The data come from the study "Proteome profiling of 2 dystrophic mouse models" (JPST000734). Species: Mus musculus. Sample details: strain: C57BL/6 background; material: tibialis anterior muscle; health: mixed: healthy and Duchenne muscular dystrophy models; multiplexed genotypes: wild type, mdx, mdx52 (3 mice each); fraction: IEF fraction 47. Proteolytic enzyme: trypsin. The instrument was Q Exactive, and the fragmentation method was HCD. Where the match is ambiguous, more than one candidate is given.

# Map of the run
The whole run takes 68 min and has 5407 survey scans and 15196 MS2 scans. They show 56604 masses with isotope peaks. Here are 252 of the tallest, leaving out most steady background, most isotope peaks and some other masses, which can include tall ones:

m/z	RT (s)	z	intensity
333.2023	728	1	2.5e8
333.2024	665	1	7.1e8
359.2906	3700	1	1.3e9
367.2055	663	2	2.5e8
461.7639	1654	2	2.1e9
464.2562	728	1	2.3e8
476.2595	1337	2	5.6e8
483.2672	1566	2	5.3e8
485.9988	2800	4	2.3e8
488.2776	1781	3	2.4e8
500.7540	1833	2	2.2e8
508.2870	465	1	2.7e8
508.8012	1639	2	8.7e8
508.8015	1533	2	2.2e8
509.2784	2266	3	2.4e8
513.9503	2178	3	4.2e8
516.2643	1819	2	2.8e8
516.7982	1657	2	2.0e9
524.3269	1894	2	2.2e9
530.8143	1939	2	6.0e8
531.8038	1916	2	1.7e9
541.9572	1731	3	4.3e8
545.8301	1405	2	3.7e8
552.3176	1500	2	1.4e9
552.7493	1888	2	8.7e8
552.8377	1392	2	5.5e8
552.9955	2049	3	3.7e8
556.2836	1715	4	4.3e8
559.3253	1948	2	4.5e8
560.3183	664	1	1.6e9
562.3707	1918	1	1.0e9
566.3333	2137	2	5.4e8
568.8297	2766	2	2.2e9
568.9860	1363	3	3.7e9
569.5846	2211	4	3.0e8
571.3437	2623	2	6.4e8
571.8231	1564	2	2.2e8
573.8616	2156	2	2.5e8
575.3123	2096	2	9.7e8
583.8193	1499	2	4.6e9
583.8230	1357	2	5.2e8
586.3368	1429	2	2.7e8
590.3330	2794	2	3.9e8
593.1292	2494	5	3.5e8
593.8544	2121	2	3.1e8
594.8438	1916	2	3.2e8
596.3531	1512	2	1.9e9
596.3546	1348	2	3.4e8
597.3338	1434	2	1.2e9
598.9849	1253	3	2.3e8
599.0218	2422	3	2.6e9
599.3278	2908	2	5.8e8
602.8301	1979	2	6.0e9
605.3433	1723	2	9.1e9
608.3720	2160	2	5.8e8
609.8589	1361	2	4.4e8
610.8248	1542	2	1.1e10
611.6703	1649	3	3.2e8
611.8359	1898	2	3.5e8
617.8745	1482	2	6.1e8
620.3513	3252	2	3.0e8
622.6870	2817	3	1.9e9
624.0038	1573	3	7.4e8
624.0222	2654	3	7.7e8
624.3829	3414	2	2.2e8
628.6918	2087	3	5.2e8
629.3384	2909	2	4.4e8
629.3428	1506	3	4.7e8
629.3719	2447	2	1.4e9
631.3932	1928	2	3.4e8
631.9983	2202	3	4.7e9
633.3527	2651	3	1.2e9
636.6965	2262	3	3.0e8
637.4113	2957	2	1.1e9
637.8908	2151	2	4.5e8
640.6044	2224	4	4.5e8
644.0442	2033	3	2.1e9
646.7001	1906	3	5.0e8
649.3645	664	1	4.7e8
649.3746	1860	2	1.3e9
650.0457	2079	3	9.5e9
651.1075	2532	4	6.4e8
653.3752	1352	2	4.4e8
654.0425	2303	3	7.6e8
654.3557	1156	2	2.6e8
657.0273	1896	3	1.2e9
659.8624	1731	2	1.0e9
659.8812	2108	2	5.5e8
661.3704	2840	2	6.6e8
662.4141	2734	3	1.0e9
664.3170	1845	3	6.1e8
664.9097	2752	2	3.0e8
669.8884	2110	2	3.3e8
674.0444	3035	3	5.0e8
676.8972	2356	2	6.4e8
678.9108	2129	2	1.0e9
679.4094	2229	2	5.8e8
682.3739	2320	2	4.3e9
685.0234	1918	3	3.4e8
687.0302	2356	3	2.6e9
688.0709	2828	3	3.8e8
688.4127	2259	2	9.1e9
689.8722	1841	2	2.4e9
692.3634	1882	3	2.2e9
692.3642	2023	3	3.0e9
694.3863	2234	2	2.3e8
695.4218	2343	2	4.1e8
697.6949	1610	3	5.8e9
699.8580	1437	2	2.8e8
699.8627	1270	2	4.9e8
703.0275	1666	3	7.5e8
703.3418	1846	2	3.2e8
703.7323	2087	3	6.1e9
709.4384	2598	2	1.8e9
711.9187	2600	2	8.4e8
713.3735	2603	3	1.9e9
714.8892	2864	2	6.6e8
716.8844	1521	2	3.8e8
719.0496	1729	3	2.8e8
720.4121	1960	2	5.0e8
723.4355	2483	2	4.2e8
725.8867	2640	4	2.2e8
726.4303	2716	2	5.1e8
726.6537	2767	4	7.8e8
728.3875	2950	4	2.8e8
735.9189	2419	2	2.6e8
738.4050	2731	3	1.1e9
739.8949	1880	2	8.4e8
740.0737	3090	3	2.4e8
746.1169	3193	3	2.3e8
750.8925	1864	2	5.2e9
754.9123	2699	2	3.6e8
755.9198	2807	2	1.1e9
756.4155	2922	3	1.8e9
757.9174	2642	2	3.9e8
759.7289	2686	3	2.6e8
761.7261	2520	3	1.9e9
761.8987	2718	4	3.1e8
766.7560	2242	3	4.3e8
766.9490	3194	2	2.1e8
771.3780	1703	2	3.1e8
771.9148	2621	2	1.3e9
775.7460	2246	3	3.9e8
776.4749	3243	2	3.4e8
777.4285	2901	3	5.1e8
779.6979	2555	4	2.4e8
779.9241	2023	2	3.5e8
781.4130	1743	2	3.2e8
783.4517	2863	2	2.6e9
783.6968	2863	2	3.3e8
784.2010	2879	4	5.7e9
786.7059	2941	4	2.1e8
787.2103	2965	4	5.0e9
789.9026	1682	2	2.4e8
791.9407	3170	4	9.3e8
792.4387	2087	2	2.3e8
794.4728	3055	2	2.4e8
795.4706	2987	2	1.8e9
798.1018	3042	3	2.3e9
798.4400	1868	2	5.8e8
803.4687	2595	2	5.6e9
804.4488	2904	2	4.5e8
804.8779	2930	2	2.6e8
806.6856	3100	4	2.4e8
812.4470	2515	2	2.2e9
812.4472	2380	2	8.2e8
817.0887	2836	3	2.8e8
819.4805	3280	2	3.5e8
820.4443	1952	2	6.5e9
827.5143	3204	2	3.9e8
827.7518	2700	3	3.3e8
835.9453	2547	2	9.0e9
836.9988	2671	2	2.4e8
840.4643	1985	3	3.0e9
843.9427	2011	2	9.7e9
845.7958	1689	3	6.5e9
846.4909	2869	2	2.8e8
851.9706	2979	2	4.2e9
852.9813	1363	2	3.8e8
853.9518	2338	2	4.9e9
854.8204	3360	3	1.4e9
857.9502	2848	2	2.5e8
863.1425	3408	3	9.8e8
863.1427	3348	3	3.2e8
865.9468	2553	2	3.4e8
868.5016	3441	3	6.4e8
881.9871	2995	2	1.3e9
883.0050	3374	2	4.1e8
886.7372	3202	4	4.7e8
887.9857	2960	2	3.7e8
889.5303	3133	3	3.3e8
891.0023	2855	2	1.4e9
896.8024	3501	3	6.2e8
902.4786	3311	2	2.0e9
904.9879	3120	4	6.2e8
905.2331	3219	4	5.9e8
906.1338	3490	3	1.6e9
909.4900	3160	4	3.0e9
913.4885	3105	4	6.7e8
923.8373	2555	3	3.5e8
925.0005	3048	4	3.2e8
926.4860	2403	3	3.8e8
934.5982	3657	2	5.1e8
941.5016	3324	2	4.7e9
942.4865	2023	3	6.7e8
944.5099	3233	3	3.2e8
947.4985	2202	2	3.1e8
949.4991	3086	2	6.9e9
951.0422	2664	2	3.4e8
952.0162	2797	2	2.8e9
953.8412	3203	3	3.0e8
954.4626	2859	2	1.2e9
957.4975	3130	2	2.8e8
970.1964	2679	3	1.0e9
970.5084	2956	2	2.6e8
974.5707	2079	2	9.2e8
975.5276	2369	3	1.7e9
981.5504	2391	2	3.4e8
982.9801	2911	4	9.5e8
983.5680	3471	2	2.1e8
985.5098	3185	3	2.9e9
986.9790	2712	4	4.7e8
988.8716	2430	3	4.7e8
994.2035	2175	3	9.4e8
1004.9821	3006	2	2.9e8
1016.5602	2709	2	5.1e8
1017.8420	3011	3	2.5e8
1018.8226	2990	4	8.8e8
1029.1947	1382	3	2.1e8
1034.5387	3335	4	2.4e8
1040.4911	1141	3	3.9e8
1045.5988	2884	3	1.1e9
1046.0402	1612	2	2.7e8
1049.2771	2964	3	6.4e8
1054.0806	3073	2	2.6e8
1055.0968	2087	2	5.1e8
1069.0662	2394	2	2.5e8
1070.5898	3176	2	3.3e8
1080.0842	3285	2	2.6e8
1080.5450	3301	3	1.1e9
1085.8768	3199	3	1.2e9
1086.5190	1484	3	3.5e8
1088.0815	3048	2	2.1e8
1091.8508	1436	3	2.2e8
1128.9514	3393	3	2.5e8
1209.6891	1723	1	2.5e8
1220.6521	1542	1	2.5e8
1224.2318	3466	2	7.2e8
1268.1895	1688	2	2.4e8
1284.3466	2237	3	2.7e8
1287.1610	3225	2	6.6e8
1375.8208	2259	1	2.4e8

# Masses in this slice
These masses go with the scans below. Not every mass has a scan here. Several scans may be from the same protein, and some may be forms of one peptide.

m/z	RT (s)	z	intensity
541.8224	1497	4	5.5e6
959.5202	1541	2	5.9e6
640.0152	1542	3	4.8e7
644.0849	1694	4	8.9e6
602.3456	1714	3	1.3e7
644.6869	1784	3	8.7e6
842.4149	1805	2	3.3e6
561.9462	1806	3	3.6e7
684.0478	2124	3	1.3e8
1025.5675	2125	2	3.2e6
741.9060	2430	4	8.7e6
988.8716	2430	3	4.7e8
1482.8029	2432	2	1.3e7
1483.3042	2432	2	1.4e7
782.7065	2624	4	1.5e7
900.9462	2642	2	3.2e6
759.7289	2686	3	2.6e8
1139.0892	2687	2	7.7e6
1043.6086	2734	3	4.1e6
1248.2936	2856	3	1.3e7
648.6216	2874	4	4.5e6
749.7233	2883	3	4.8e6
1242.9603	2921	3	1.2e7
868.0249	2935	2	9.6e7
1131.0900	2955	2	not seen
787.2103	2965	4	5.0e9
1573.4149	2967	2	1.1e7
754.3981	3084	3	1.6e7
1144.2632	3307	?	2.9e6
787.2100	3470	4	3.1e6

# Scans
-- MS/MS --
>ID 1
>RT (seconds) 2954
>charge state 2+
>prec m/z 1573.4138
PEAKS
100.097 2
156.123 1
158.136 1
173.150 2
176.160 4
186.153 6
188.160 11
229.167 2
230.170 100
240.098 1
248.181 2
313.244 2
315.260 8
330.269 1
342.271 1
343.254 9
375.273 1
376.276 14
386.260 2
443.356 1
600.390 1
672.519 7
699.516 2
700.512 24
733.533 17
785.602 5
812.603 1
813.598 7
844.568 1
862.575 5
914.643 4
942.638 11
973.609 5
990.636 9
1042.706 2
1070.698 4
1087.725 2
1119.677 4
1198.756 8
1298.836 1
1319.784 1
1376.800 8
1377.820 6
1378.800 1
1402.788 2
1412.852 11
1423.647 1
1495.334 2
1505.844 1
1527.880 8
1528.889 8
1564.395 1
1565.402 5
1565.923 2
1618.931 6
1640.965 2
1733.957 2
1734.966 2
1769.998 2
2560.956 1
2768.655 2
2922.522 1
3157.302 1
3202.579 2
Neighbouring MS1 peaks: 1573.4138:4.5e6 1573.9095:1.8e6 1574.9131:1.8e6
Candidates: {"[TMT6plex]-IK[TMT6plex]LEQQVDDLEGSLEQEK[TMT6plex]K[TMT6plex]": "near certain"}
From: Myosin-1 (Myh1, Q5SX40) (or a close relative)
Marked peaks:
* 230.170 = tag ion
* 315.260 = a1
* 343.254 = b1
* 376.276 = y1
* 600.390 = internal K[TMT6plex]LE
* 672.519 = a2
* 700.512 = b2
* 733.533 = y2
* 785.602 = a3
* 813.598 = b3
* 844.568 = y3-H2O
* 862.575 = y3
* 914.643 = a4
* 942.638 = b4
* 973.609 = y4-NH3
* 990.636 = y4
* 1042.706 = a5
* 1070.698 = b5
* 1119.677 = y5
* 1198.756 = b6
* 1319.784 = y7
* 1376.800 = y8
* 1412.852 = b8
* 1505.844 = y9
* 1527.880 = b9
* 1528.889 = b9 isotope
* 1564.395 = precursor-H2O++
* 1618.931 = y10
* 1640.965 = b10
* 1733.957 = y11
* 1734.966 = y11 isotope
* 1769.998 = b11

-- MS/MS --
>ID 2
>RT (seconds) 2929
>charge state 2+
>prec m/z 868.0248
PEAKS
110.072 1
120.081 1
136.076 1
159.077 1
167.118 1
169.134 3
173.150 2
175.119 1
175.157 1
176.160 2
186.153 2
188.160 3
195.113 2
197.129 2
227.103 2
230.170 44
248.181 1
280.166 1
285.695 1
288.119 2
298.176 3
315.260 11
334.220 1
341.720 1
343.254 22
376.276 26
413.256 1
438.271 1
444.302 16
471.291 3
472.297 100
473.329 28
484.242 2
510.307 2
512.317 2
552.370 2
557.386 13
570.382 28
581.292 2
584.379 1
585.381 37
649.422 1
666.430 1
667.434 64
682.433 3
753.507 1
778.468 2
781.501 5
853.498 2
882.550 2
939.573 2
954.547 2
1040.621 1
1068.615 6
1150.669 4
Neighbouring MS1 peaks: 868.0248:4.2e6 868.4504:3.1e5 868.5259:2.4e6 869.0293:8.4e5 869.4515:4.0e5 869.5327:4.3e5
Candidates: {"[TMT6plex]-LEIPVTGEPPPK[TMT6plex]": "near certain"}
From: Myosin-binding protein C, slow-type (Mybpc1, A0A571BEN1)
Marked peaks:
* 159.077 = internal TG
* 167.118 = internal PP-CO
* 169.134 = internal PV-CO
* 195.113 = internal PP
* 197.129 = internal PV
* 227.103 = internal EP
* 230.170 = tag ion
* 280.166 = internal PVT-H2O
* 288.119 = internal TGE
* 298.176 = internal PVT
* 315.260 = a1
* 343.254 = b1
* 376.276 = y1
* 444.302 = a2
* 472.297 = b2
* 473.329 = y2
* 484.242 = internal PVTGE
* 552.370 = y3-H2O
* 557.386 = a3
* 570.382 = y3
* 581.292 = internal PVTGEP
* 585.381 = b3
* 649.422 = y4-H2O
* 667.434 = y4
* 682.433 = b4
* 753.507 = a5
* 778.468 = y5-H2O
* 781.501 = b5
* 853.498 = y6
* 882.550 = b6
* 939.573 = b7
* 954.547 = y7
* 1040.621 = a8
* 1068.615 = b8
* 1150.669 = y9

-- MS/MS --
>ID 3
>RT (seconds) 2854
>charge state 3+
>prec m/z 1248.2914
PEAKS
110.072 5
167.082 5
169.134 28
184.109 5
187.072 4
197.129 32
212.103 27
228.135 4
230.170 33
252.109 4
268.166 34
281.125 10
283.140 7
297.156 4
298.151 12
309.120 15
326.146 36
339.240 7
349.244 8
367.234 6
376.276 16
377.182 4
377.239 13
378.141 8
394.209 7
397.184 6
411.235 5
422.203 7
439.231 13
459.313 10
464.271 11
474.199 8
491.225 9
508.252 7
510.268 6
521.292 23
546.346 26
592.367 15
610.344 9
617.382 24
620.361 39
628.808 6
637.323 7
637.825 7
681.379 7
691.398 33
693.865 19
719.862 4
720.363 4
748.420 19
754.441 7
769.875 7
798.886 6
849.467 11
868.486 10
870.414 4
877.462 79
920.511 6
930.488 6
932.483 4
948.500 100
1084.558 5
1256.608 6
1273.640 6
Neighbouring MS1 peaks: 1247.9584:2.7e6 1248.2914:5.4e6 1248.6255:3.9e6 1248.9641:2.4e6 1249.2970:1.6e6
Candidates: {"[TMT6plex]-FSGVAGEAPNNLSVPVAVGSGPGQGDTDNHASM[Oxidation]K[TMT6plex] selected as M+1": "very likely"}
From: FH1/FH2 domain-containing protein 1 (Fhod1, Q6P9Q4)
Marked peaks:
* 110.072 = imm H
* 169.134 = internal VP-CO
* 184.109 = internal PN-CO
* 187.072 = internal GE
* 197.129 = internal VP
* 212.103 = internal PN
* 228.135 = internal NL
* 230.170 = tag ion
* 252.109 = internal NH
* 268.166 = internal PVA
* 283.140 = internal APN
* 326.146 = internal PNN
* 349.244 = a1
* 367.234 = internal VPVA
* 376.276 = y1
* 377.239 = b1
* 397.184 = internal APNN
* 439.231 = internal PNNL
* 459.313 = y2-CH4SO
* 464.271 = b2
* 521.292 = b3
* 546.346 = y3-CH4SO
* 592.367 = a4
* 610.344 = y3
* 617.382 = y4-CH4SO
* 620.361 = b4
* 681.379 = y4
* 691.398 = b5
* 748.420 = b6
* 754.441 = y5-CH4SO
* 849.467 = a7
* 868.486 = y6-CH4SO
* 877.462 = b7
* 930.488 = b8-H2O
* 932.483 = y6
* 948.500 = b8
* 1084.558 = y8-CH4SO
* 1256.608 = b11-NH3
* 1273.640 = b11

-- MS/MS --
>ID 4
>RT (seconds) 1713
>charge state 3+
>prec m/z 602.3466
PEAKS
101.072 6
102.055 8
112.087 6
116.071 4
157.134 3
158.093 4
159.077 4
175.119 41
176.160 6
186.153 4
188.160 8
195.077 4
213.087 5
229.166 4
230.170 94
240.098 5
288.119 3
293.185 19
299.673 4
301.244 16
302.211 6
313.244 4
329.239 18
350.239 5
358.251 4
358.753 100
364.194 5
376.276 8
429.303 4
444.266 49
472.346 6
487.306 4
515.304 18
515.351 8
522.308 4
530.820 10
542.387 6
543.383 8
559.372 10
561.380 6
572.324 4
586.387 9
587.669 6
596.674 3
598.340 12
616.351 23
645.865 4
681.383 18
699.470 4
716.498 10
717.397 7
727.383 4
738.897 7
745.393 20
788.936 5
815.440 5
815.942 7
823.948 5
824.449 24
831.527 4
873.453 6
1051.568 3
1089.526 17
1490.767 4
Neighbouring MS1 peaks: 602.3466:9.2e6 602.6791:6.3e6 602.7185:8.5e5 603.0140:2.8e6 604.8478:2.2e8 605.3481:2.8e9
Candidates: {"[TMT6plex]-VDATEQTDLAK[TMT6plex]R": "near certain"}
From: Protein disulfide-isomerase A4 (Pdia4, P08003)
Marked peaks:
* 101.072 = imm Q
* 102.055 = imm E
* 112.087 = imm R-NH3
* 158.093 = y1-NH3
* 175.119 = y1
* 230.170 = tag ion
* 288.119 = internal DAT
* 301.244 = a1
* 302.211 = y3++
* 329.239 = b1
* 350.239 = y4-NH3++
* 358.753 = y4++
* 429.303 = internal AK[TMT6plex]
* 444.266 = b2
* 487.306 = a3
* 515.304 = b3
* 515.351 = y2-NH3
* 522.308 = y7-NH3++
* 530.820 = y7++
* 542.387 = internal LAK[TMT6plex]
* 586.387 = y3-NH3
* 596.674 = precursor-NH3+++
* 598.340 = b4-H2O
* 616.351 = b4
* 645.865 = y9++
* 681.383 = y10++
* 699.470 = y4-NH3
* 716.498 = y4
* 717.397 = a5
* 727.383 = b5-H2O
* 738.897 = y11++
* 745.393 = b5
* 831.527 = y5
* 873.453 = b6
* 1089.526 = b8

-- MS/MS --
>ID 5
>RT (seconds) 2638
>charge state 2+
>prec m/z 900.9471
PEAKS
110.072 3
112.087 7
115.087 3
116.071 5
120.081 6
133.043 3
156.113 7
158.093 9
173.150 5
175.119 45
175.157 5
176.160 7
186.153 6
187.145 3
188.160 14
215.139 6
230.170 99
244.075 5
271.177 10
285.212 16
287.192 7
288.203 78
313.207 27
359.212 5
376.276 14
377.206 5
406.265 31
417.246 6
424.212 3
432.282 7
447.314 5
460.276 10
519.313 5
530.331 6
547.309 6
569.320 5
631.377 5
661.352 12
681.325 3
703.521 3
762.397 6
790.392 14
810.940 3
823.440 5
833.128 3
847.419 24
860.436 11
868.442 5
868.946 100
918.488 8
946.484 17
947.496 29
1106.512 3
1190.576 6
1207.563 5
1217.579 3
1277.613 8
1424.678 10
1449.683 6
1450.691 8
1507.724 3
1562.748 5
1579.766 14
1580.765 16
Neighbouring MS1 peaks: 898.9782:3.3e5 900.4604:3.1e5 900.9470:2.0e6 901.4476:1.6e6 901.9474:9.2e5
Candidates: {"[TMT6plex]-M[Oxidation]FSNQ[Deamidated]GVC[Carbamidomethyl]TLEIR": "very likely", "[TMT6plex]-M[Oxidation]FSN[Deamidated]QGVC[Carbamidomethyl]TLEIR": "long shot"}
The peaks do not settle the modification site.
From: Myosin-binding protein C, slow-type (Mybpc1, A0A571BEN1)
Marked peaks for the first candidate:
* 112.087 = imm R-NH3
* 120.081 = imm F
* 133.043 = imm C(cam)
* 158.093 = y1-NH3
* 175.119 = y1
* 230.170 = tag ion
* 271.177 = y2-NH3
* 288.203 = y2
* 377.206 = b1
* 417.246 = y3
* 460.276 = b2-CH4SO
* 530.331 = y4
* 547.309 = b3-CH4SO
* 631.377 = y5
* 661.352 = b4-CH4SO
* 790.392 = b5-CH4SO
* 847.419 = b6-CH4SO
* 868.946 = precursor-CH4SO++
* 946.484 = b7-CH4SO
* 947.496 = y8
* 1106.512 = b8-CH4SO
* 1190.576 = y10
* 1207.563 = b9-CH4SO
* 1277.613 = y11
* 1424.678 = y12
* 1449.683 = b11-CH4SO
* 1450.691 = b11-CH4SO isotope

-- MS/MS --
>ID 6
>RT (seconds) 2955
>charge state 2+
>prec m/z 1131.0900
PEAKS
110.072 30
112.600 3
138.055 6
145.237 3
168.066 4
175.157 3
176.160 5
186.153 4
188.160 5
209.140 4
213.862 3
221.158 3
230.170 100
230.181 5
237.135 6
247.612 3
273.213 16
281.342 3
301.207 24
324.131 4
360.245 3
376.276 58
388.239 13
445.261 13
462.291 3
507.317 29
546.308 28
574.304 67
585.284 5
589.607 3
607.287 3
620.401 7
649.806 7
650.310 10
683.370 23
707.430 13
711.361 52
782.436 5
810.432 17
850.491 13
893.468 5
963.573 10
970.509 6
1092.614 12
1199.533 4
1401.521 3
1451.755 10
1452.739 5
Candidates: {"[TMT6plex]-ASGEHVTEEEIE[Methyl]SLMK[TMT6plex]": "very likely"}
From: Troponin C, skeletal muscle (Tnnc2, P20801)
Marked peaks:
* 110.072 = imm H
* 209.140 = internal HV-CO
* 230.170 = tag ion
* 237.135 = internal HV
* 273.213 = a1
* 301.207 = b1
* 324.131 = internal GEH
* 360.245 = a2
* 376.276 = y1
* 388.239 = b2
* 445.261 = b3
* 507.317 = y2
* 546.308 = a4
* 574.304 = b4
* 585.284 = b9++
* 620.401 = y3
* 649.806 = b10++
* 650.310 = b10++ isotope
* 683.370 = a5
* 707.430 = y4
* 711.361 = b5
* 782.436 = a6
* 810.432 = b6
* 850.491 = y5
* 893.468 = b7-H2O
* 963.573 = y6
* 1092.614 = y7
* 1451.755 = y10

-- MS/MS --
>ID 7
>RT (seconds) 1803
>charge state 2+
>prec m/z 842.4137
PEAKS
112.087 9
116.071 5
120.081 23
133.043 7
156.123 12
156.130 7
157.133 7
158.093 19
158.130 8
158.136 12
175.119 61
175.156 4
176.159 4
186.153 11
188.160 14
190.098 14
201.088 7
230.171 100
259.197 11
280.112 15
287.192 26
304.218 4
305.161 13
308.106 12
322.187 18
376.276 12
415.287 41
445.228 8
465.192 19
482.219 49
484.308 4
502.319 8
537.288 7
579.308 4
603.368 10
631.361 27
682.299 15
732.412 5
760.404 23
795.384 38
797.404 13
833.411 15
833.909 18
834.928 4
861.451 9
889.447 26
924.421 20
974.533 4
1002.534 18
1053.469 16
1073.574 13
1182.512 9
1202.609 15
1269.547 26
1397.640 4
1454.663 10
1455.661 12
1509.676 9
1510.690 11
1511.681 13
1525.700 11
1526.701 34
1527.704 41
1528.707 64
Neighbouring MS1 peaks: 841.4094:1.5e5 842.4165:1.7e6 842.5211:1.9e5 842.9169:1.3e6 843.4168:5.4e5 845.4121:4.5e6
Candidates: {"GK[TMT6plex]SEEELAEC[Carbamidomethyl]FR": "near certain"}
From: Troponin C, skeletal muscle (Tnnc2, P20801)
Marked peaks:
* 112.087 = imm R-NH3
* 120.081 = imm F
* 133.043 = imm C(cam)
* 158.093 = y1-NH3
* 175.119 = y1
* 201.088 = internal AE
* 230.171 = tag ion
* 280.112 = internal C[Carbamidomethyl]F-CO
* 305.161 = y2-NH3
* 308.106 = internal C[Carbamidomethyl]F
* 322.187 = y2
* 415.287 = b2
* 445.228 = b6++
* 465.192 = y3-NH3
* 482.219 = y3
* 484.308 = b3-H2O
* 502.319 = b3
* 537.288 = b8++
* 603.368 = a4
* 631.361 = b4
* 682.299 = y5
* 732.412 = a5
* 760.404 = b5
* 795.384 = y6
* 833.411 = precursor-H2O++
* 833.909 = precursor-NH3++
* 861.451 = a6
* 889.447 = b6
* 924.421 = y7
* 974.533 = a7
* 1002.534 = b7
* 1053.469 = y8
* 1073.574 = b8
* 1182.512 = y9
* 1202.609 = b9
* 1269.547 = y10

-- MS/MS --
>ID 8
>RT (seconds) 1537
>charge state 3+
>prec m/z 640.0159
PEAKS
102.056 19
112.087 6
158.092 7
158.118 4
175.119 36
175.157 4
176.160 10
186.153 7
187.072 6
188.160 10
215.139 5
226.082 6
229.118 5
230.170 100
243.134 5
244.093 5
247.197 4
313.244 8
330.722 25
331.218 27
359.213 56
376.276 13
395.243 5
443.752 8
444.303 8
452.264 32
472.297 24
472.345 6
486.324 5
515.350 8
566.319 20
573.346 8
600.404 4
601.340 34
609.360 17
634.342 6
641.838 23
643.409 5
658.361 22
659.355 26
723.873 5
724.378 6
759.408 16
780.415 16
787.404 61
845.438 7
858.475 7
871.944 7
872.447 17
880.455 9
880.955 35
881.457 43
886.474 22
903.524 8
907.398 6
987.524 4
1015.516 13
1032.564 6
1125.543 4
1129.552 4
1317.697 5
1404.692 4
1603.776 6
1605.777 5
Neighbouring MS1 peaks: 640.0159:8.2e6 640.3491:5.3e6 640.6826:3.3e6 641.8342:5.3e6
Candidates: {"[TMT6plex]-ELEGEVENEQK[TMT6plex]R": "near certain"}
From: Myosin-1 (Myh1, Q5SX40) (or a close relative)
Marked peaks:
* 102.056 = imm E
* 112.087 = imm R-NH3
* 158.092 = y1-NH3
* 175.119 = y1
* 187.072 = internal EG
* 215.139 = internal LE-CO
* 226.082 = internal EN-H2O
* 229.118 = internal EV
* 230.170 = tag ion
* 243.134 = internal LE
* 244.093 = internal EN
* 330.722 = y3++
* 331.218 = a1
* 359.213 = b1
* 395.243 = y4++
* 443.752 = y5-NH3++
* 444.303 = a2
* 452.264 = y5++
* 472.297 = b2
* 486.324 = internal QK[TMT6plex]
* 515.350 = y2-NH3
* 566.319 = y7++
* 573.346 = a3
* 601.340 = b3
* 634.342 = precursor-NH3+++
* 643.409 = y3-NH3
* 658.361 = b4
* 659.355 = y9++
* 723.873 = y10++
* 724.378 = y10++ isotope
* 759.408 = a5
* 780.415 = y11++
* 787.404 = b5
* 858.475 = a6
* 886.474 = b6
* 903.524 = y5
* 987.524 = a7
* 1015.516 = b7
* 1032.564 = y6
* 1129.552 = b8
* 1317.697 = y9

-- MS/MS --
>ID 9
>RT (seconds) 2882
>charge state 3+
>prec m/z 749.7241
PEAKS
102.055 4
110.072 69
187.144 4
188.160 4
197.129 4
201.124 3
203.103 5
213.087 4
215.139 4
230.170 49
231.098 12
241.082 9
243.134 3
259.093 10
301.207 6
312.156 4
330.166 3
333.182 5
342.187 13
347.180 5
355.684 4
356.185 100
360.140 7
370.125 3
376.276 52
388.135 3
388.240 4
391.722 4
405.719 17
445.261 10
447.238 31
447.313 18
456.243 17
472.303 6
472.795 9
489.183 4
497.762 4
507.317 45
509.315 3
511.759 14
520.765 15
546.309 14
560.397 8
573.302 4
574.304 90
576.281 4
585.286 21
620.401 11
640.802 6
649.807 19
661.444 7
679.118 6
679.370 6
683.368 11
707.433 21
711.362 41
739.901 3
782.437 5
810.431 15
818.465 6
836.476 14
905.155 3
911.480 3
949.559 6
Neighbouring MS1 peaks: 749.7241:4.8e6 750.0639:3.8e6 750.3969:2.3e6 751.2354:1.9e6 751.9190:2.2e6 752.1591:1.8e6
Compared with scan 6, the neutral mass is about 14.01 Da lighter. Recurring here: that scan's b5, b6, b9++, b10++, y1, y2, y3 and y4. Shifted by that mass: that scan's y5 to 836.476, y6 to 949.559.
Candidates: {"[TMT6plex]-ASGEHVTEEEIESLMK[TMT6plex]": "near certain"}
From: Troponin C, skeletal muscle (Tnnc2, P20801)
Marked peaks:
* 102.055 = imm E
* 110.072 = imm H
* 201.124 = internal VT
* 203.103 = internal TE-CO
* 213.087 = internal TE-H2O
* 215.139 = internal EI-CO
* 230.170 = tag ion
* 231.098 = internal TE
* 241.082 = internal EE-H2O
* 243.134 = internal EI
* 259.093 = internal EE
* 301.207 = b1
* 312.156 = internal VTE-H2O
* 330.166 = internal VTE
* 347.180 = b5-H2O++
* 356.185 = b5++
* 360.140 = internal TEE
* 370.125 = internal EEE-H2O
* 376.276 = y1
* 388.135 = internal EEE
* 388.240 = b2
* 405.719 = b6++
* 445.261 = b3
* 447.238 = b7-H2O++
* 456.243 = b7++
* 489.183 = internal TEEE
* 507.317 = y2
* 511.759 = b8-H2O++
* 520.765 = b8++
* 546.309 = a4
* 574.304 = b4
* 576.281 = b9-H2O++
* 585.286 = b9++
* 620.401 = y3
* 640.802 = b10-H2O++
* 649.807 = b10++
* 683.368 = a5
* 707.433 = y4
* 711.362 = b5
* 782.437 = a6
* 810.431 = b6
* 818.465 = y5-H2O
* 836.476 = y5
* 911.480 = b7
* 949.559 = y6

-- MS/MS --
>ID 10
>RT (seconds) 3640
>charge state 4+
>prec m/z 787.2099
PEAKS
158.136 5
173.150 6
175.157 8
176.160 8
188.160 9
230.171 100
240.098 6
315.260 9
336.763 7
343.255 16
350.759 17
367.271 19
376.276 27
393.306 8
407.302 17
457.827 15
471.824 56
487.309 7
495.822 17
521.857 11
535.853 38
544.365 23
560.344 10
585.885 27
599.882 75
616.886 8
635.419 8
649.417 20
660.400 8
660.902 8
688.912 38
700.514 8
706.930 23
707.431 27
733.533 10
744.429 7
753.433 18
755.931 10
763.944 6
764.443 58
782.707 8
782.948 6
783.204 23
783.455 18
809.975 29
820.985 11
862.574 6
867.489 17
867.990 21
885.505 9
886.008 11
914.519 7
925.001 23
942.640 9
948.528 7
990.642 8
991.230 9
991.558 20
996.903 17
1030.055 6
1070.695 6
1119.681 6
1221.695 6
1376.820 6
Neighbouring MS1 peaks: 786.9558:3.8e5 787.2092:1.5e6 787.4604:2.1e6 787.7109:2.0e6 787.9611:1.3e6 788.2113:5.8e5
The same neutral mass as scan 1, in a different charge state, but 11 min later. Recurring here: that scan's b4, b5, y1, y2, y3, y4, y5 and y8.
Candidates: {"[TMT6plex]-IK[TMT6plex]LEQQVDDLEGSLEQEK[TMT6plex]K[TMT6plex]": "near certain"}
From: Myosin-1 (Myh1, Q5SX40) (or a close relative)
Marked peaks:
* 230.171 = tag ion
* 315.260 = a1
* 343.255 = b1
* 350.759 = b2++
* 367.271 = y2++
* 376.276 = y1
* 407.302 = b3++
* 471.824 = b4++
* 487.309 = y4-NH3++
* 495.822 = y4++
* 535.853 = b5++
* 560.344 = y5++
* 599.882 = b6++
* 616.886 = y6++
* 649.417 = b7++
* 660.400 = y7++
* 660.902 = y7++ isotope
* 688.912 = y8++
* 700.514 = b2
* 706.930 = b8++
* 707.431 = b8++ isotope
* 733.533 = y2
* 744.429 = y9-H2O++
* 753.433 = y9++
* 755.931 = b9-NH3++
* 764.443 = b9++
* 782.707 = precursor-H2O++++
* 782.948 = precursor-NH3++++
* 809.975 = y10++
* 820.985 = b10++
* 862.574 = y3
* 867.489 = y11++
* 867.990 = y11++ isotope
* 885.505 = b11++
* 886.008 = b11++ isotope
* 925.001 = y12++
* 942.640 = b4
* 948.528 = b13-H2O++
* 990.642 = y4
* 1030.055 = y14-NH3++
* 1070.695 = b5
* 1119.681 = y5
* 1376.820 = y8

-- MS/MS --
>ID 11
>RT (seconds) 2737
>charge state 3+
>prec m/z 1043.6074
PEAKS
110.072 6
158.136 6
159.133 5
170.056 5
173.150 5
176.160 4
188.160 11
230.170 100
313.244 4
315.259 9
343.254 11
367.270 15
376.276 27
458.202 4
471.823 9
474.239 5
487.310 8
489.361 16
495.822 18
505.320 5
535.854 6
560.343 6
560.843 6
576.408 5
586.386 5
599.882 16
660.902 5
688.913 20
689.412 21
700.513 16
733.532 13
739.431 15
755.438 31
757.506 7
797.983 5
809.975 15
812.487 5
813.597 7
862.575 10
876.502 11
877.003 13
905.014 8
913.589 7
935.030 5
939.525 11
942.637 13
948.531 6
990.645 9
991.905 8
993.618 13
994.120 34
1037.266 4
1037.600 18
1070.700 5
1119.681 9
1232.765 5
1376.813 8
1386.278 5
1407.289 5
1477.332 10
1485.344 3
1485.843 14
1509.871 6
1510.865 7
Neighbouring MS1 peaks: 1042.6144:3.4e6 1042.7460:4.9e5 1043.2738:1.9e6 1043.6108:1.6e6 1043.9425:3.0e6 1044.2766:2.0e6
Candidates: none found

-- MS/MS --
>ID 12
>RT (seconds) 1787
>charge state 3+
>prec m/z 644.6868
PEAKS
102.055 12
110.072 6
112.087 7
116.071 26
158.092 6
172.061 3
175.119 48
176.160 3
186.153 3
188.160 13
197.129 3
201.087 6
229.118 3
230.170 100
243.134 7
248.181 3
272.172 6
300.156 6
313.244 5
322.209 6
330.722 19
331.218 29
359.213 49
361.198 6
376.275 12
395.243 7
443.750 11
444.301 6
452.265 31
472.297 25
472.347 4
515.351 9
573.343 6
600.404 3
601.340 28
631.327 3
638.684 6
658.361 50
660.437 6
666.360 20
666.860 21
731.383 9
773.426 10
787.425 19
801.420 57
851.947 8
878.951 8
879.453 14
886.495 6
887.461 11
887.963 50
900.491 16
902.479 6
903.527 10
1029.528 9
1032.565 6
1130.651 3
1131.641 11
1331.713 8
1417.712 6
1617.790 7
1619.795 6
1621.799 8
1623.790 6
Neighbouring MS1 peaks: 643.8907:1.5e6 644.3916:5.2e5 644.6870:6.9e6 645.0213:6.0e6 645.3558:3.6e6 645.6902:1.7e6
Relative to scan 8, this peptide measures about 14.01 Da heavier. Recurring here: that scan's b3, b4, y1, y3++, y4++, y5, y5++ and y6. Shifted by that mass, divided by the ion's charge: scan 8's b5 to 801.420, b6 to 900.491, b7 to 1029.528, y9 to 1331.713, y9++ to 666.360.
Candidates: {"[TMT6plex]-ELEGE[Methyl]VENEQK[TMT6plex]R": "very likely"}
From: Myosin-1 (Myh1, Q5SX40) (or a close relative)
Marked peaks:
* 102.055 = imm E
* 112.087 = imm R-NH3
* 158.092 = y1-NH3
* 175.119 = y1
* 201.087 = internal GE[Methyl]
* 229.118 = internal VE
* 230.170 = tag ion
* 243.134 = internal LE
* 300.156 = internal LEG
* 322.209 = y3-NH3++
* 330.722 = y3++
* 331.218 = a1
* 359.213 = b1
* 395.243 = y4++
* 443.750 = y5-NH3++
* 444.301 = a2
* 452.265 = y5++
* 472.297 = b2
* 515.351 = y2-NH3
* 573.343 = a3
* 601.340 = b3
* 638.684 = precursor-H2O+++
* 658.361 = b4
* 660.437 = y3
* 666.360 = y9++
* 666.860 = y9++ isotope
* 773.426 = a5
* 787.425 = y11++
* 801.420 = b5
* 886.495 = y5-NH3
* 900.491 = b6
* 903.527 = y5
* 1029.528 = b7
* 1032.565 = y6
* 1131.641 = y7
* 1331.713 = y9

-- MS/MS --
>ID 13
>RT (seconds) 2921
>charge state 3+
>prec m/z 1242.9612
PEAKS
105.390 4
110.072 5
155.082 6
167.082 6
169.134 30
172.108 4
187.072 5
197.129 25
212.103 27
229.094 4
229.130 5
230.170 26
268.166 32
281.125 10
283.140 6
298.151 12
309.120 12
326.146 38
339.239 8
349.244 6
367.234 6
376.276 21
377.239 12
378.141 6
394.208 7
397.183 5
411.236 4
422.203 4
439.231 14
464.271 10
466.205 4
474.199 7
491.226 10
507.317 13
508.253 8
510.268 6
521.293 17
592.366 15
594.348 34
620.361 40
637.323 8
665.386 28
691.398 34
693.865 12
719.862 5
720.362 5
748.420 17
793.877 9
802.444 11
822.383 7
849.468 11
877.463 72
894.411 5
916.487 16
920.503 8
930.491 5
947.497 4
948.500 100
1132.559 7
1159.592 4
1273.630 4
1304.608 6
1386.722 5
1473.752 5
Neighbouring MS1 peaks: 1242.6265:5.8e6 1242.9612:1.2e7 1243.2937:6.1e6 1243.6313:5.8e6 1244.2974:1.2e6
Candidates: {"[TMT6plex]-FSGVAGEAPNNLSVPVAVGSGPGQGDTDNHASMK[TMT6plex] selected as M+1": "near certain"}
From: FH1/FH2 domain-containing protein 1 (Fhod1, Q6P9Q4)
Marked peaks:
* 110.072 = imm H
* 155.082 = internal GP
* 169.134 = internal VP-CO
* 187.072 = internal GE
* 197.129 = internal VP
* 212.103 = internal PN
* 229.094 = internal NN
* 230.170 = tag ion
* 268.166 = internal PVA
* 283.140 = internal APN
* 326.146 = internal PNN
* 349.244 = a1
* 367.234 = internal VPVA
* 376.276 = y1
* 377.239 = b1
* 397.183 = internal APNN
* 439.231 = internal PNNL
* 464.271 = b2
* 507.317 = y2
* 521.293 = b3
* 592.366 = a4
* 594.348 = y3
* 620.361 = b4
* 665.386 = y4
* 691.398 = b5
* 748.420 = b6
* 793.877 = y13++
* 802.444 = y5
* 822.383 = y14++
* 849.468 = a7
* 877.463 = b7
* 894.411 = y16++
* 916.487 = y6
* 920.503 = a8
* 930.491 = b8-H2O
* 948.500 = b8
* 1132.559 = y8
* 1159.592 = b10
* 1273.630 = b11
* 1304.608 = y10
* 1386.722 = b12
* 1473.752 = b13

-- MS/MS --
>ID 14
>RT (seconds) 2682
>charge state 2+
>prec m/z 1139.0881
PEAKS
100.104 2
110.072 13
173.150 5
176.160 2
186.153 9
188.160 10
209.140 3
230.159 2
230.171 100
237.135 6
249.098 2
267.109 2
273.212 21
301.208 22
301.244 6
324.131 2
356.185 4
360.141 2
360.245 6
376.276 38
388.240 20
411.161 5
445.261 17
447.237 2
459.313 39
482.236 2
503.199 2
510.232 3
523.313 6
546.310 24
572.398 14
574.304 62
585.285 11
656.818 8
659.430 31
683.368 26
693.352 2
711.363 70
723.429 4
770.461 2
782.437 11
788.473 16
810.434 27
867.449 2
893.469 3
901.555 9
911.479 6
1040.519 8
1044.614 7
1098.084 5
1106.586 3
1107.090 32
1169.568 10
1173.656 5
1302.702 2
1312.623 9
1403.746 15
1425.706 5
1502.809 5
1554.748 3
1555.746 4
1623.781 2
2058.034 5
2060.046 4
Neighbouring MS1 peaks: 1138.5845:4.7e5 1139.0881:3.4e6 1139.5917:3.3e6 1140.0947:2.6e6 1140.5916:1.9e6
Against scan 6, the neutral mass is about 16.00 Da heavier. Shared peaks include scan 6's b1, b2, b3, b4, b5, b6, b9++ and y1. Shifted by that mass: scan 6's y2 to 523.313, y4 to 723.429.
Candidates: {"[TMT6plex]-ASGEHVTEEE[Methyl]IESLM[Oxidation]K[TMT6plex]": "very likely"}
From: Troponin C, skeletal muscle (Tnnc2, P20801)
Marked peaks:
* 110.072 = imm H
* 209.140 = internal HV-CO
* 230.171 = tag ion
* 237.135 = internal HV
* 249.098 = internal EH-H2O
* 267.109 = internal EH
* 273.212 = a1
* 301.208 = b1
* 324.131 = internal GEH
* 360.141 = internal TEE
* 360.245 = a2
* 376.276 = y1
* 388.240 = b2
* 411.161 = internal SGEH
* 445.261 = b3
* 459.313 = y2-CH4SO
* 503.199 = internal TEEE[Methyl]
* 523.313 = y2
* 546.310 = a4
* 572.398 = y3-CH4SO
* 574.304 = b4
* 585.285 = b9++
* 656.818 = b10++
* 659.430 = y4-CH4SO
* 683.368 = a5
* 693.352 = b5-H2O
* 711.363 = b5
* 723.429 = y4
* 782.437 = a6
* 788.473 = y5-CH4SO
* 810.434 = b6
* 893.469 = b7-H2O
* 901.555 = y6-CH4SO
* 911.479 = b7
* 1040.519 = b8
* 1044.614 = y7-CH4SO
* 1107.090 = precursor-CH4SO++
* 1169.568 = b9
* 1173.656 = y8-CH4SO
* 1302.702 = y9-CH4SO
* 1312.623 = b10
* 1403.746 = y10-CH4SO
* 1425.706 = b11
* 1502.809 = y11-CH4SO
* 1554.748 = b12
* 1555.746 = b12 isotope
* 1623.781 = b13-H2O

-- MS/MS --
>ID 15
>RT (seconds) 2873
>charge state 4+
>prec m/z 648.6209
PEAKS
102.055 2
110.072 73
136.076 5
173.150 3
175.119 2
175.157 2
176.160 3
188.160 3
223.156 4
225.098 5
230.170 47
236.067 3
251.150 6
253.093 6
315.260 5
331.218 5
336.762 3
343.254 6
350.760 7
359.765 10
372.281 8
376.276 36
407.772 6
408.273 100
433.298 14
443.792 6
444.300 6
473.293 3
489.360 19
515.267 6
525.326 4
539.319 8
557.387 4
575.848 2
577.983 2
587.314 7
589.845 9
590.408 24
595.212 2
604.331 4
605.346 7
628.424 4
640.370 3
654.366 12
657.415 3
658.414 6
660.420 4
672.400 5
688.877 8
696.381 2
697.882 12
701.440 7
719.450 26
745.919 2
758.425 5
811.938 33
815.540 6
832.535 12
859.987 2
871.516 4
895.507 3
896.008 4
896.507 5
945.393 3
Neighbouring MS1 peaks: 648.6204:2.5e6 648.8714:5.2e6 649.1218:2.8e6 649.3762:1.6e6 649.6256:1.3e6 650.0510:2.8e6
Candidates: {"[TMT6plex]-IK[TMT6plex]N[Deamidated]AYEESLDHLETLK[TMT6plex]": "near certain"}
From: Myosin-1 (Myh1, Q5SX40)
Marked peaks:
* 102.055 = imm E
* 110.072 = imm H
* 136.076 = imm Y
* 223.156 = internal HL-CO
* 225.098 = internal DH-CO
* 230.170 = tag ion
* 251.150 = internal HL
* 253.093 = internal DH
* 315.260 = a1
* 343.254 = b1
* 350.760 = b2++
* 376.276 = y1
* 408.273 = b3++
* 443.792 = b4++
* 473.293 = internal K[TMT6plex]N[Deamidated]
* 489.360 = y2
* 525.326 = b5++
* 587.314 = b11+++
* 589.845 = b6++
* 590.408 = y3
* 654.366 = b7++
* 688.877 = b8-H2O++
* 697.882 = b8++
* 701.440 = y4-H2O
* 719.450 = y4
* 811.938 = b10++
* 815.540 = b3
* 832.535 = y5

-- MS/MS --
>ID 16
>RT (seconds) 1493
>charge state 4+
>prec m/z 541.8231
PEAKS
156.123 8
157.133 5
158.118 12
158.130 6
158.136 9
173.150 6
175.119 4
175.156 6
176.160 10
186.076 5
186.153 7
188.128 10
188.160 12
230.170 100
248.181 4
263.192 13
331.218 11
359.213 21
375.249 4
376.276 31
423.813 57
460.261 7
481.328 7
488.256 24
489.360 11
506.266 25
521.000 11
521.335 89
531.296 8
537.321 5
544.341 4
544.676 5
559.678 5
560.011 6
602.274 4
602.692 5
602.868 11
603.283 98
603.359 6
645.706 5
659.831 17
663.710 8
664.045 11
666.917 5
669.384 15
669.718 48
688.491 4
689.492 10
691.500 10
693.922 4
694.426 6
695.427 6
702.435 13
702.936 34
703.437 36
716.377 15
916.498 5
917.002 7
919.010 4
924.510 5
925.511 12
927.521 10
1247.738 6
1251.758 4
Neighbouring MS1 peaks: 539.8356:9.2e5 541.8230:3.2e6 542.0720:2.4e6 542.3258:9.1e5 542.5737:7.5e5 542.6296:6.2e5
Candidates: {"[TMT6plex]-EEN[Deamidated]K[TMT6plex]GGEDK[TMT6plex]LK[TMT6plex]": "near certain"}
From: 14-3-3 protein epsilon (Ywhae, P62259)
Marked peaks:
* 230.170 = tag ion
* 331.218 = a1
* 359.213 = b1
* 376.276 = y1
* 423.813 = y3++
* 460.261 = a2
* 481.328 = y4++
* 488.256 = b2
* 489.360 = y2
* 521.335 = y8+++
* 537.321 = precursor-H2O++++
* 559.678 = y9+++
* 560.011 = y9+++ isotope
* 602.692 = y10+++
* 602.868 = y7++
* 603.283 = b3
* 659.831 = b8++

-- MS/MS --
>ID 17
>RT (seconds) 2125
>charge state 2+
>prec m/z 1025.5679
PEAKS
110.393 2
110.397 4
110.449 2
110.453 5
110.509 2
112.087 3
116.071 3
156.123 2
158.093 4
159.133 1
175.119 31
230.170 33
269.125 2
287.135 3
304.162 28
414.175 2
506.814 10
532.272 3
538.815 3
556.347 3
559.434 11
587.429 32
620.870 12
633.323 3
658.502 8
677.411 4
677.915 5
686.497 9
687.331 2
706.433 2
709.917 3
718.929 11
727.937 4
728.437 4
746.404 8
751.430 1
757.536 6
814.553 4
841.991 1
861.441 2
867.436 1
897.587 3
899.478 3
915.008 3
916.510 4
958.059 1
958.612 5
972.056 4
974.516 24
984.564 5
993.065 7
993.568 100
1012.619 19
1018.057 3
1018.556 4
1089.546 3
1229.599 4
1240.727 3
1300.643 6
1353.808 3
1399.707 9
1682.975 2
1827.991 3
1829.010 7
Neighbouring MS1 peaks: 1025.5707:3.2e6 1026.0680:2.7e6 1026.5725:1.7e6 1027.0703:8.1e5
Candidates: {"[TMT6plex]-K[TMT6plex]VAGM[Oxidation]DVELTVEER": "near certain"}
From: 14-3-3 protein epsilon (Ywhae, P62259)
Marked peaks:
* 112.087 = imm R-NH3
* 158.093 = y1-NH3
* 175.119 = y1
* 230.170 = tag ion
* 287.135 = y2-NH3
* 304.162 = y2
* 532.272 = y4
* 559.434 = a1
* 587.429 = b1
* 633.323 = y5
* 658.502 = a2
* 686.497 = b2
* 746.404 = y6
* 757.536 = b3
* 814.553 = b4
* 897.587 = b5-CH4SO
* 974.516 = y8
* 993.568 = precursor-CH4SO++
* 1012.619 = b6-CH4SO
* 1089.546 = y9
* 1229.599 = y11-CH4SO
* 1240.727 = b8-CH4SO
* 1300.643 = y12-CH4SO
* 1353.808 = b9-CH4SO
* 1399.707 = y13-CH4SO
* 1682.975 = b12-CH4SO

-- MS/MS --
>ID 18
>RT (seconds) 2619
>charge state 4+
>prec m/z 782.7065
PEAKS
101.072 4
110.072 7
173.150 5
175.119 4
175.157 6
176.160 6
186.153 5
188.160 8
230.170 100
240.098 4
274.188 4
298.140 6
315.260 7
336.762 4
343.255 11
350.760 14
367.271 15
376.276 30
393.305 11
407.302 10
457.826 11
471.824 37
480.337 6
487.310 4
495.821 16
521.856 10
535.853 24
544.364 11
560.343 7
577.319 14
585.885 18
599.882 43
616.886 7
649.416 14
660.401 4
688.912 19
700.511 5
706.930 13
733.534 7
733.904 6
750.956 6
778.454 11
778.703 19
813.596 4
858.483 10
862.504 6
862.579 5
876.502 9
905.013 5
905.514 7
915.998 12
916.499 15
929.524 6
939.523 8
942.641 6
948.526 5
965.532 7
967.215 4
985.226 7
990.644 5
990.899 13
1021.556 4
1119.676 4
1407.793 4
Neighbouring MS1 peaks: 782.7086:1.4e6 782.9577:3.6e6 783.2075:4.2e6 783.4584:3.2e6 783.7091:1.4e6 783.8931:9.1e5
Relative to scan 10, the neutral mass is about 18.01 Da lighter. Shared peaks include that scan's y3, y4, y4++, y5, y5++, y6++, y7++ and y8++. Shifted by that mass, divided by the ion's charge: that scan's b11++ to 876.502, y11++ to 858.483, y12++ to 915.998.
Candidates: {"[TMT6plex]-IK[TMT6plex]LEQQVDD[Dehydrated]LEGSLEQEK[TMT6plex]K[TMT6plex]": "likely", "[TMT6plex]-IK[TMT6plex]LEQQVDDLE[Dehydrated]GSLEQEK[TMT6plex]K[TMT6plex]": "long shot"}
The peaks do not settle the modification site.
From: Myosin-1 (Myh1, Q5SX40) (or a close relative)
Marked peaks for the first candidate:
* 101.072 = imm Q
* 230.170 = tag ion
* 315.260 = a1
* 343.255 = b1
* 350.760 = b2++
* 367.271 = y2++
* 376.276 = y1
* 407.302 = b3++
* 471.824 = b4++
* 487.310 = y4-NH3++
* 495.821 = y4++
* 535.853 = b5++
* 560.343 = y5++
* 599.882 = b6++
* 616.886 = y6++
* 649.416 = b7++
* 660.401 = y7++
* 688.912 = y8++
* 700.511 = b2
* 706.930 = b8++
* 733.534 = y2
* 778.454 = precursor-NH3++++
* 778.703 = precursor-NH3++++ isotope
* 813.596 = b3
* 858.483 = y11++
* 862.579 = y3
* 876.502 = b11++
* 905.013 = b12++
* 905.514 = b12++ isotope
* 915.998 = y12++
* 916.499 = y12++ isotope
* 939.523 = b13-H2O++
* 942.641 = b4
* 948.526 = b13++
* 965.532 = y13++
* 990.644 = y4
* 1119.676 = y5

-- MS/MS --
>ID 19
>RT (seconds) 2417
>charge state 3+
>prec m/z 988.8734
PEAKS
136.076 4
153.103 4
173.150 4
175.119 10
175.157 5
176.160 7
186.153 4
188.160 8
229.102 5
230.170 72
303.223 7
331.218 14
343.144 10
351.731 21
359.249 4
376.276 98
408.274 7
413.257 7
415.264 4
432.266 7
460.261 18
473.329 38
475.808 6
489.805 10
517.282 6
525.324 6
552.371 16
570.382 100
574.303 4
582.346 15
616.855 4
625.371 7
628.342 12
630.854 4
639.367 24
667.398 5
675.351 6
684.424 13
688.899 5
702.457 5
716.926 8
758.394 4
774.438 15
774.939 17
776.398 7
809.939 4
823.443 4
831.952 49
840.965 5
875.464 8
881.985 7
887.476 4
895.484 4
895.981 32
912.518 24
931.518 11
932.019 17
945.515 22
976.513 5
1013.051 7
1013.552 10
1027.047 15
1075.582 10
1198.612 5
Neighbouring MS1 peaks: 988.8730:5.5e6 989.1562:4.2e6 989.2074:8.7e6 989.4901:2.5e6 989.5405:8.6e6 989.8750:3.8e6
Candidates: {"[TMT6plex]-TEGGTTVTVK[TMT6plex]DDQVYPMNPPK[TMT6plex]": "near certain"}
From: Myosin-1 (Myh1, Q5SX40)
Marked peaks:
* 136.076 = imm Y
* 229.102 = internal PM
* 230.170 = tag ion
* 303.223 = a1
* 331.218 = b1
* 343.144 = internal PMN
* 359.249 = y1-NH3
* 376.276 = y1
* 432.266 = a2
* 460.261 = b2
* 473.329 = y2
* 517.282 = b3
* 552.371 = y3-H2O
* 570.382 = y3
* 574.303 = b4
* 667.398 = y4-NH3
* 675.351 = b5
* 684.424 = y4
* 716.926 = b10++
* 758.394 = b6-H2O
* 774.438 = b11++
* 774.939 = b11++ isotope
* 776.398 = b6
* 823.443 = b12-NH3++
* 831.952 = b12++
* 875.464 = b7
* 887.476 = b13-NH3++
* 895.484 = y6-NH3
* 895.981 = b13++
* 912.518 = y6
* 945.515 = b14++
* 976.513 = b8
* 1027.047 = b15++
* 1075.582 = b9

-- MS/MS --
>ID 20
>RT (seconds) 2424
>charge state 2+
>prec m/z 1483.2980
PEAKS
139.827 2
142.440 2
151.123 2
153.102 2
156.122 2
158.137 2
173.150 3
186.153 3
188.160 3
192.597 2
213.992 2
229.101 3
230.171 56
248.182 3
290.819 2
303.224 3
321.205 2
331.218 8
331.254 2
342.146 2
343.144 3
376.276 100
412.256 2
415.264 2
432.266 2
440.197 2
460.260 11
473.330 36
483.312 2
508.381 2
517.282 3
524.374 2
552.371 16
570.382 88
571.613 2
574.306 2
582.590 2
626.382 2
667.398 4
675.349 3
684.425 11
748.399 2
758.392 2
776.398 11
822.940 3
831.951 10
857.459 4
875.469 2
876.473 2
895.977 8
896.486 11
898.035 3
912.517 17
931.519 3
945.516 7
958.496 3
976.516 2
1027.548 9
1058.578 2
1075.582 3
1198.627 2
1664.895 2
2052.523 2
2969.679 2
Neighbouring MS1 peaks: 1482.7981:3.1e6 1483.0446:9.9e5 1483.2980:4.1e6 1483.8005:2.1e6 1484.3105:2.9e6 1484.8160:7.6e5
Candidates: {"[TMT6plex]-TEGGTTVTVK[TMT6plex]DDQVYPMNPPK[TMT6plex] selected as M+1": "toss-up", "[TMT6plex]-TEGGTTVTVK[TMT6plex]DDQ[Deamidated]VYPMNPPK[TMT6plex]": "long shot"}
Either deamidation, or the instrument picked a heavier isotope.
From: Myosin-1 (Myh1, Q5SX40), if the peptide is right
Marked peaks for the first candidate:
* 229.101 = internal PM
* 230.171 = tag ion
* 303.224 = a1
* 331.218 = b1
* 343.144 = internal PMN
* 376.276 = y1
* 432.266 = a2
* 440.197 = internal PMNP
* 460.260 = b2
* 473.330 = y2
* 517.282 = b3
* 552.371 = y3-H2O
* 570.382 = y3
* 574.306 = b4
* 667.398 = y4-NH3
* 675.349 = b5
* 684.425 = y4
* 758.392 = b6-H2O
* 776.398 = b6
* 822.940 = b12-H2O++
* 831.951 = b12++
* 857.459 = b7-H2O
* 875.469 = b7
* 876.473 = b7 isotope
* 895.977 = b13++
* 896.486 = b13++ isotope
* 912.517 = y6
* 945.516 = b14++
* 958.496 = b8-H2O
* 976.516 = b8
* 1075.582 = b9

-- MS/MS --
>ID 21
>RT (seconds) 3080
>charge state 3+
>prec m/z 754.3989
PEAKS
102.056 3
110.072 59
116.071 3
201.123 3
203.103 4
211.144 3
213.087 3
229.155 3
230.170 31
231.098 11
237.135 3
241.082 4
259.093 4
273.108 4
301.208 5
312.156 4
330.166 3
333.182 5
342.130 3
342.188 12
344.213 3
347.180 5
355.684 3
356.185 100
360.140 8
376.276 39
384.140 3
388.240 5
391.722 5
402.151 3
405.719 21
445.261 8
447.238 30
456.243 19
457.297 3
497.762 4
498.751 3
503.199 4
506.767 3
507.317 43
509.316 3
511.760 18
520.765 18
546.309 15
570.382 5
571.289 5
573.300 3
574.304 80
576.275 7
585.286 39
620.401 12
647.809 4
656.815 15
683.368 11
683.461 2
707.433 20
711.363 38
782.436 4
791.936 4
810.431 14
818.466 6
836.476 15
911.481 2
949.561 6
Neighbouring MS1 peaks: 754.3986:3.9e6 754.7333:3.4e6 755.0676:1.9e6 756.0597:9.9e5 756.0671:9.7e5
Same neutral mass as scan 6, in a different charge state, but 2 min later. A modification may sit on another residue here, which would move the fragments between the two sites. Shared peaks include scan 6's b4, b5, b6, b9++, y1, y2, y3 and y4.
Candidates: {"[TMT6plex]-ASGEHVTEEE[Methyl]IESLMK[TMT6plex]": "very likely", "[TMT6plex]-ASGEHVTEE[Methyl]EIESLMK[TMT6plex]": "long shot"}
The peaks do not settle the modification site.
From: Troponin C, skeletal muscle (Tnnc2, P20801)
Marked peaks for the first candidate:
* 102.056 = imm E
* 110.072 = imm H
* 201.123 = internal VT
* 203.103 = internal TE-CO
* 213.087 = internal TE-H2O
* 230.170 = tag ion
* 231.098 = internal TE
* 237.135 = internal HV
* 241.082 = internal EE-H2O
* 259.093 = internal EE
* 273.108 = internal EE[Methyl]
* 301.208 = b1
* 312.156 = internal VTE-H2O
* 330.166 = internal VTE
* 342.130 = internal TEE-H2O
* 347.180 = b5-H2O++
* 356.185 = b5++
* 360.140 = internal TEE
* 376.276 = y1
* 384.140 = internal EEE[Methyl]-H2O
* 388.240 = b2
* 402.151 = internal EEE[Methyl]
* 405.719 = b6++
* 445.261 = b3
* 447.238 = b7-H2O++
* 456.243 = b7++
* 503.199 = internal TEEE[Methyl]
* 507.317 = y2
* 511.760 = b8-H2O++
* 520.765 = b8++
* 546.309 = a4
* 574.304 = b4
* 576.275 = b9-H2O++
* 585.286 = b9++
* 620.401 = y3
* 647.809 = b10-H2O++
* 656.815 = b10++
* 683.368 = a5
* 707.433 = y4
* 711.363 = b5
* 782.436 = a6
* 810.431 = b6
* 818.466 = y5-H2O
* 836.476 = y5
* 911.481 = b7
* 949.561 = y6

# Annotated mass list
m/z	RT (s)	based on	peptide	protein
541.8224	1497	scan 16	[TMT6plex]-EEN[Deamidated]K[TMT6plex]GGEDK[TMT6plex]LK[TMT6plex]	Ywhae
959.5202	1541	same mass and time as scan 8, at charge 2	[TMT6plex]-ELEGEVENEQK[TMT6plex]R	Myh1 (or a close relative)
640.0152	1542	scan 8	[TMT6plex]-ELEGEVENEQK[TMT6plex]R	Myh1 (or a close relative)
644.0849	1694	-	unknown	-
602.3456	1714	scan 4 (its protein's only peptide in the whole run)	[TMT6plex]-VDATEQTDLAK[TMT6plex]R	Pdia4 (rests on one peptide)
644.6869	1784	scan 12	[TMT6plex]-ELEGE[Methyl]VENEQK[TMT6plex]R	Myh1 (or a close relative)
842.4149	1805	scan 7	GK[TMT6plex]SEEELAEC[Carbamidomethyl]FR	Tnnc2
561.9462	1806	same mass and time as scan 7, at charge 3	GK[TMT6plex]SEEELAEC[Carbamidomethyl]FR	Tnnc2
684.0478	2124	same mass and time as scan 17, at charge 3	[TMT6plex]-K[TMT6plex]VAGM[Oxidation]DVELTVEER	Ywhae
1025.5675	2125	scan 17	[TMT6plex]-K[TMT6plex]VAGM[Oxidation]DVELTVEER	Ywhae
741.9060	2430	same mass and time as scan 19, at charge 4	[TMT6plex]-TEGGTTVTVK[TMT6plex]DDQVYPMNPPK[TMT6plex]	Myh1
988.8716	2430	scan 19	[TMT6plex]-TEGGTTVTVK[TMT6plex]DDQVYPMNPPK[TMT6plex]	Myh1
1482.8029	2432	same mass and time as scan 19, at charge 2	[TMT6plex]-TEGGTTVTVK[TMT6plex]DDQVYPMNPPK[TMT6plex]	Myh1
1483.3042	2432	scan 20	[TMT6plex]-TEGGTTVTVK[TMT6plex]DDQVYPMNPPK[TMT6plex] selected as M+1 (only a guess)	Myh1, if the peptide is right
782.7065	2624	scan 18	[TMT6plex]-IK[TMT6plex]LEQQVDD[Dehydrated]LEGSLEQEK[TMT6plex]K[TMT6plex] (site uncertain)	Myh1 (or a close relative)
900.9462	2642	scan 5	[TMT6plex]-M[Oxidation]FSNQ[Deamidated]GVC[Carbamidomethyl]TLEIR (site uncertain)	Mybpc1
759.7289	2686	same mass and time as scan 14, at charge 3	[TMT6plex]-ASGEHVTEEE[Methyl]IESLM[Oxidation]K[TMT6plex]	Tnnc2
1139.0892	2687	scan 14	[TMT6plex]-ASGEHVTEEE[Methyl]IESLM[Oxidation]K[TMT6plex]	Tnnc2
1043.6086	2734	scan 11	unknown	-
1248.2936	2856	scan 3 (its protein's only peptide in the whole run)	[TMT6plex]-FSGVAGEAPNNLSVPVAVGSGPGQGDTDNHASM[Oxidation]K[TMT6plex] selected as M+1	Fhod1 (rests on one peptide)
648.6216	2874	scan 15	[TMT6plex]-IK[TMT6plex]N[Deamidated]AYEESLDHLETLK[TMT6plex]	Myh1
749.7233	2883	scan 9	[TMT6plex]-ASGEHVTEEEIESLMK[TMT6plex]	Tnnc2
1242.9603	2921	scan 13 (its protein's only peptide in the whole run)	[TMT6plex]-FSGVAGEAPNNLSVPVAVGSGPGQGDTDNHASMK[TMT6plex] selected as M+1	Fhod1 (rests on one peptide)
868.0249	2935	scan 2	[TMT6plex]-LEIPVTGEPPPK[TMT6plex]	Mybpc1
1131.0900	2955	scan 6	[TMT6plex]-ASGEHVTEEEIE[Methyl]SLMK[TMT6plex]	Tnnc2
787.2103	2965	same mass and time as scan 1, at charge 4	[TMT6plex]-IK[TMT6plex]LEQQVDDLEGSLEQEK[TMT6plex]K[TMT6plex]	Myh1 (or a close relative)
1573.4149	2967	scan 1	[TMT6plex]-IK[TMT6plex]LEQQVDDLEGSLEQEK[TMT6plex]K[TMT6plex]	Myh1 (or a close relative)
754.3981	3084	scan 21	[TMT6plex]-ASGEHVTEEE[Methyl]IESLMK[TMT6plex] (site uncertain)	Tnnc2
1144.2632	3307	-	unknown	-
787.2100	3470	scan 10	[TMT6plex]-IK[TMT6plex]LEQQVDDLEGSLEQEK[TMT6plex]K[TMT6plex]	Myh1 (or a close relative)

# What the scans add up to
- Scans 1, 8, 10, 12, 15, 18 and 19: 4 peptides of Myosin-1 (Myh1, Q5SX40). These scans cover residues 64-84, 1032-1050, 1491-1506 and 1828-1839 of its 1942 residues. 2 of the peptides could also come from a close relative. Scan 20 may belong here too.
- Scans 2 and 5: 2 peptides of Myosin-binding protein C, slow-type (Mybpc1, A0A571BEN1). These scans cover residues 532-543 and 1064-1076 of its 1139 residues.
- Scans 6, 7, 9, 14 and 21: 2 peptides of Troponin C, skeletal muscle (Tnnc2, P20801). These scans cover residues 90-101 and 122-137 of its 160 residues.
- Scans 16 and 17: 2 peptides of 14-3-3 protein epsilon (Ywhae, P62259). These scans cover residues 29-42 and 70-80 of its 255 residues.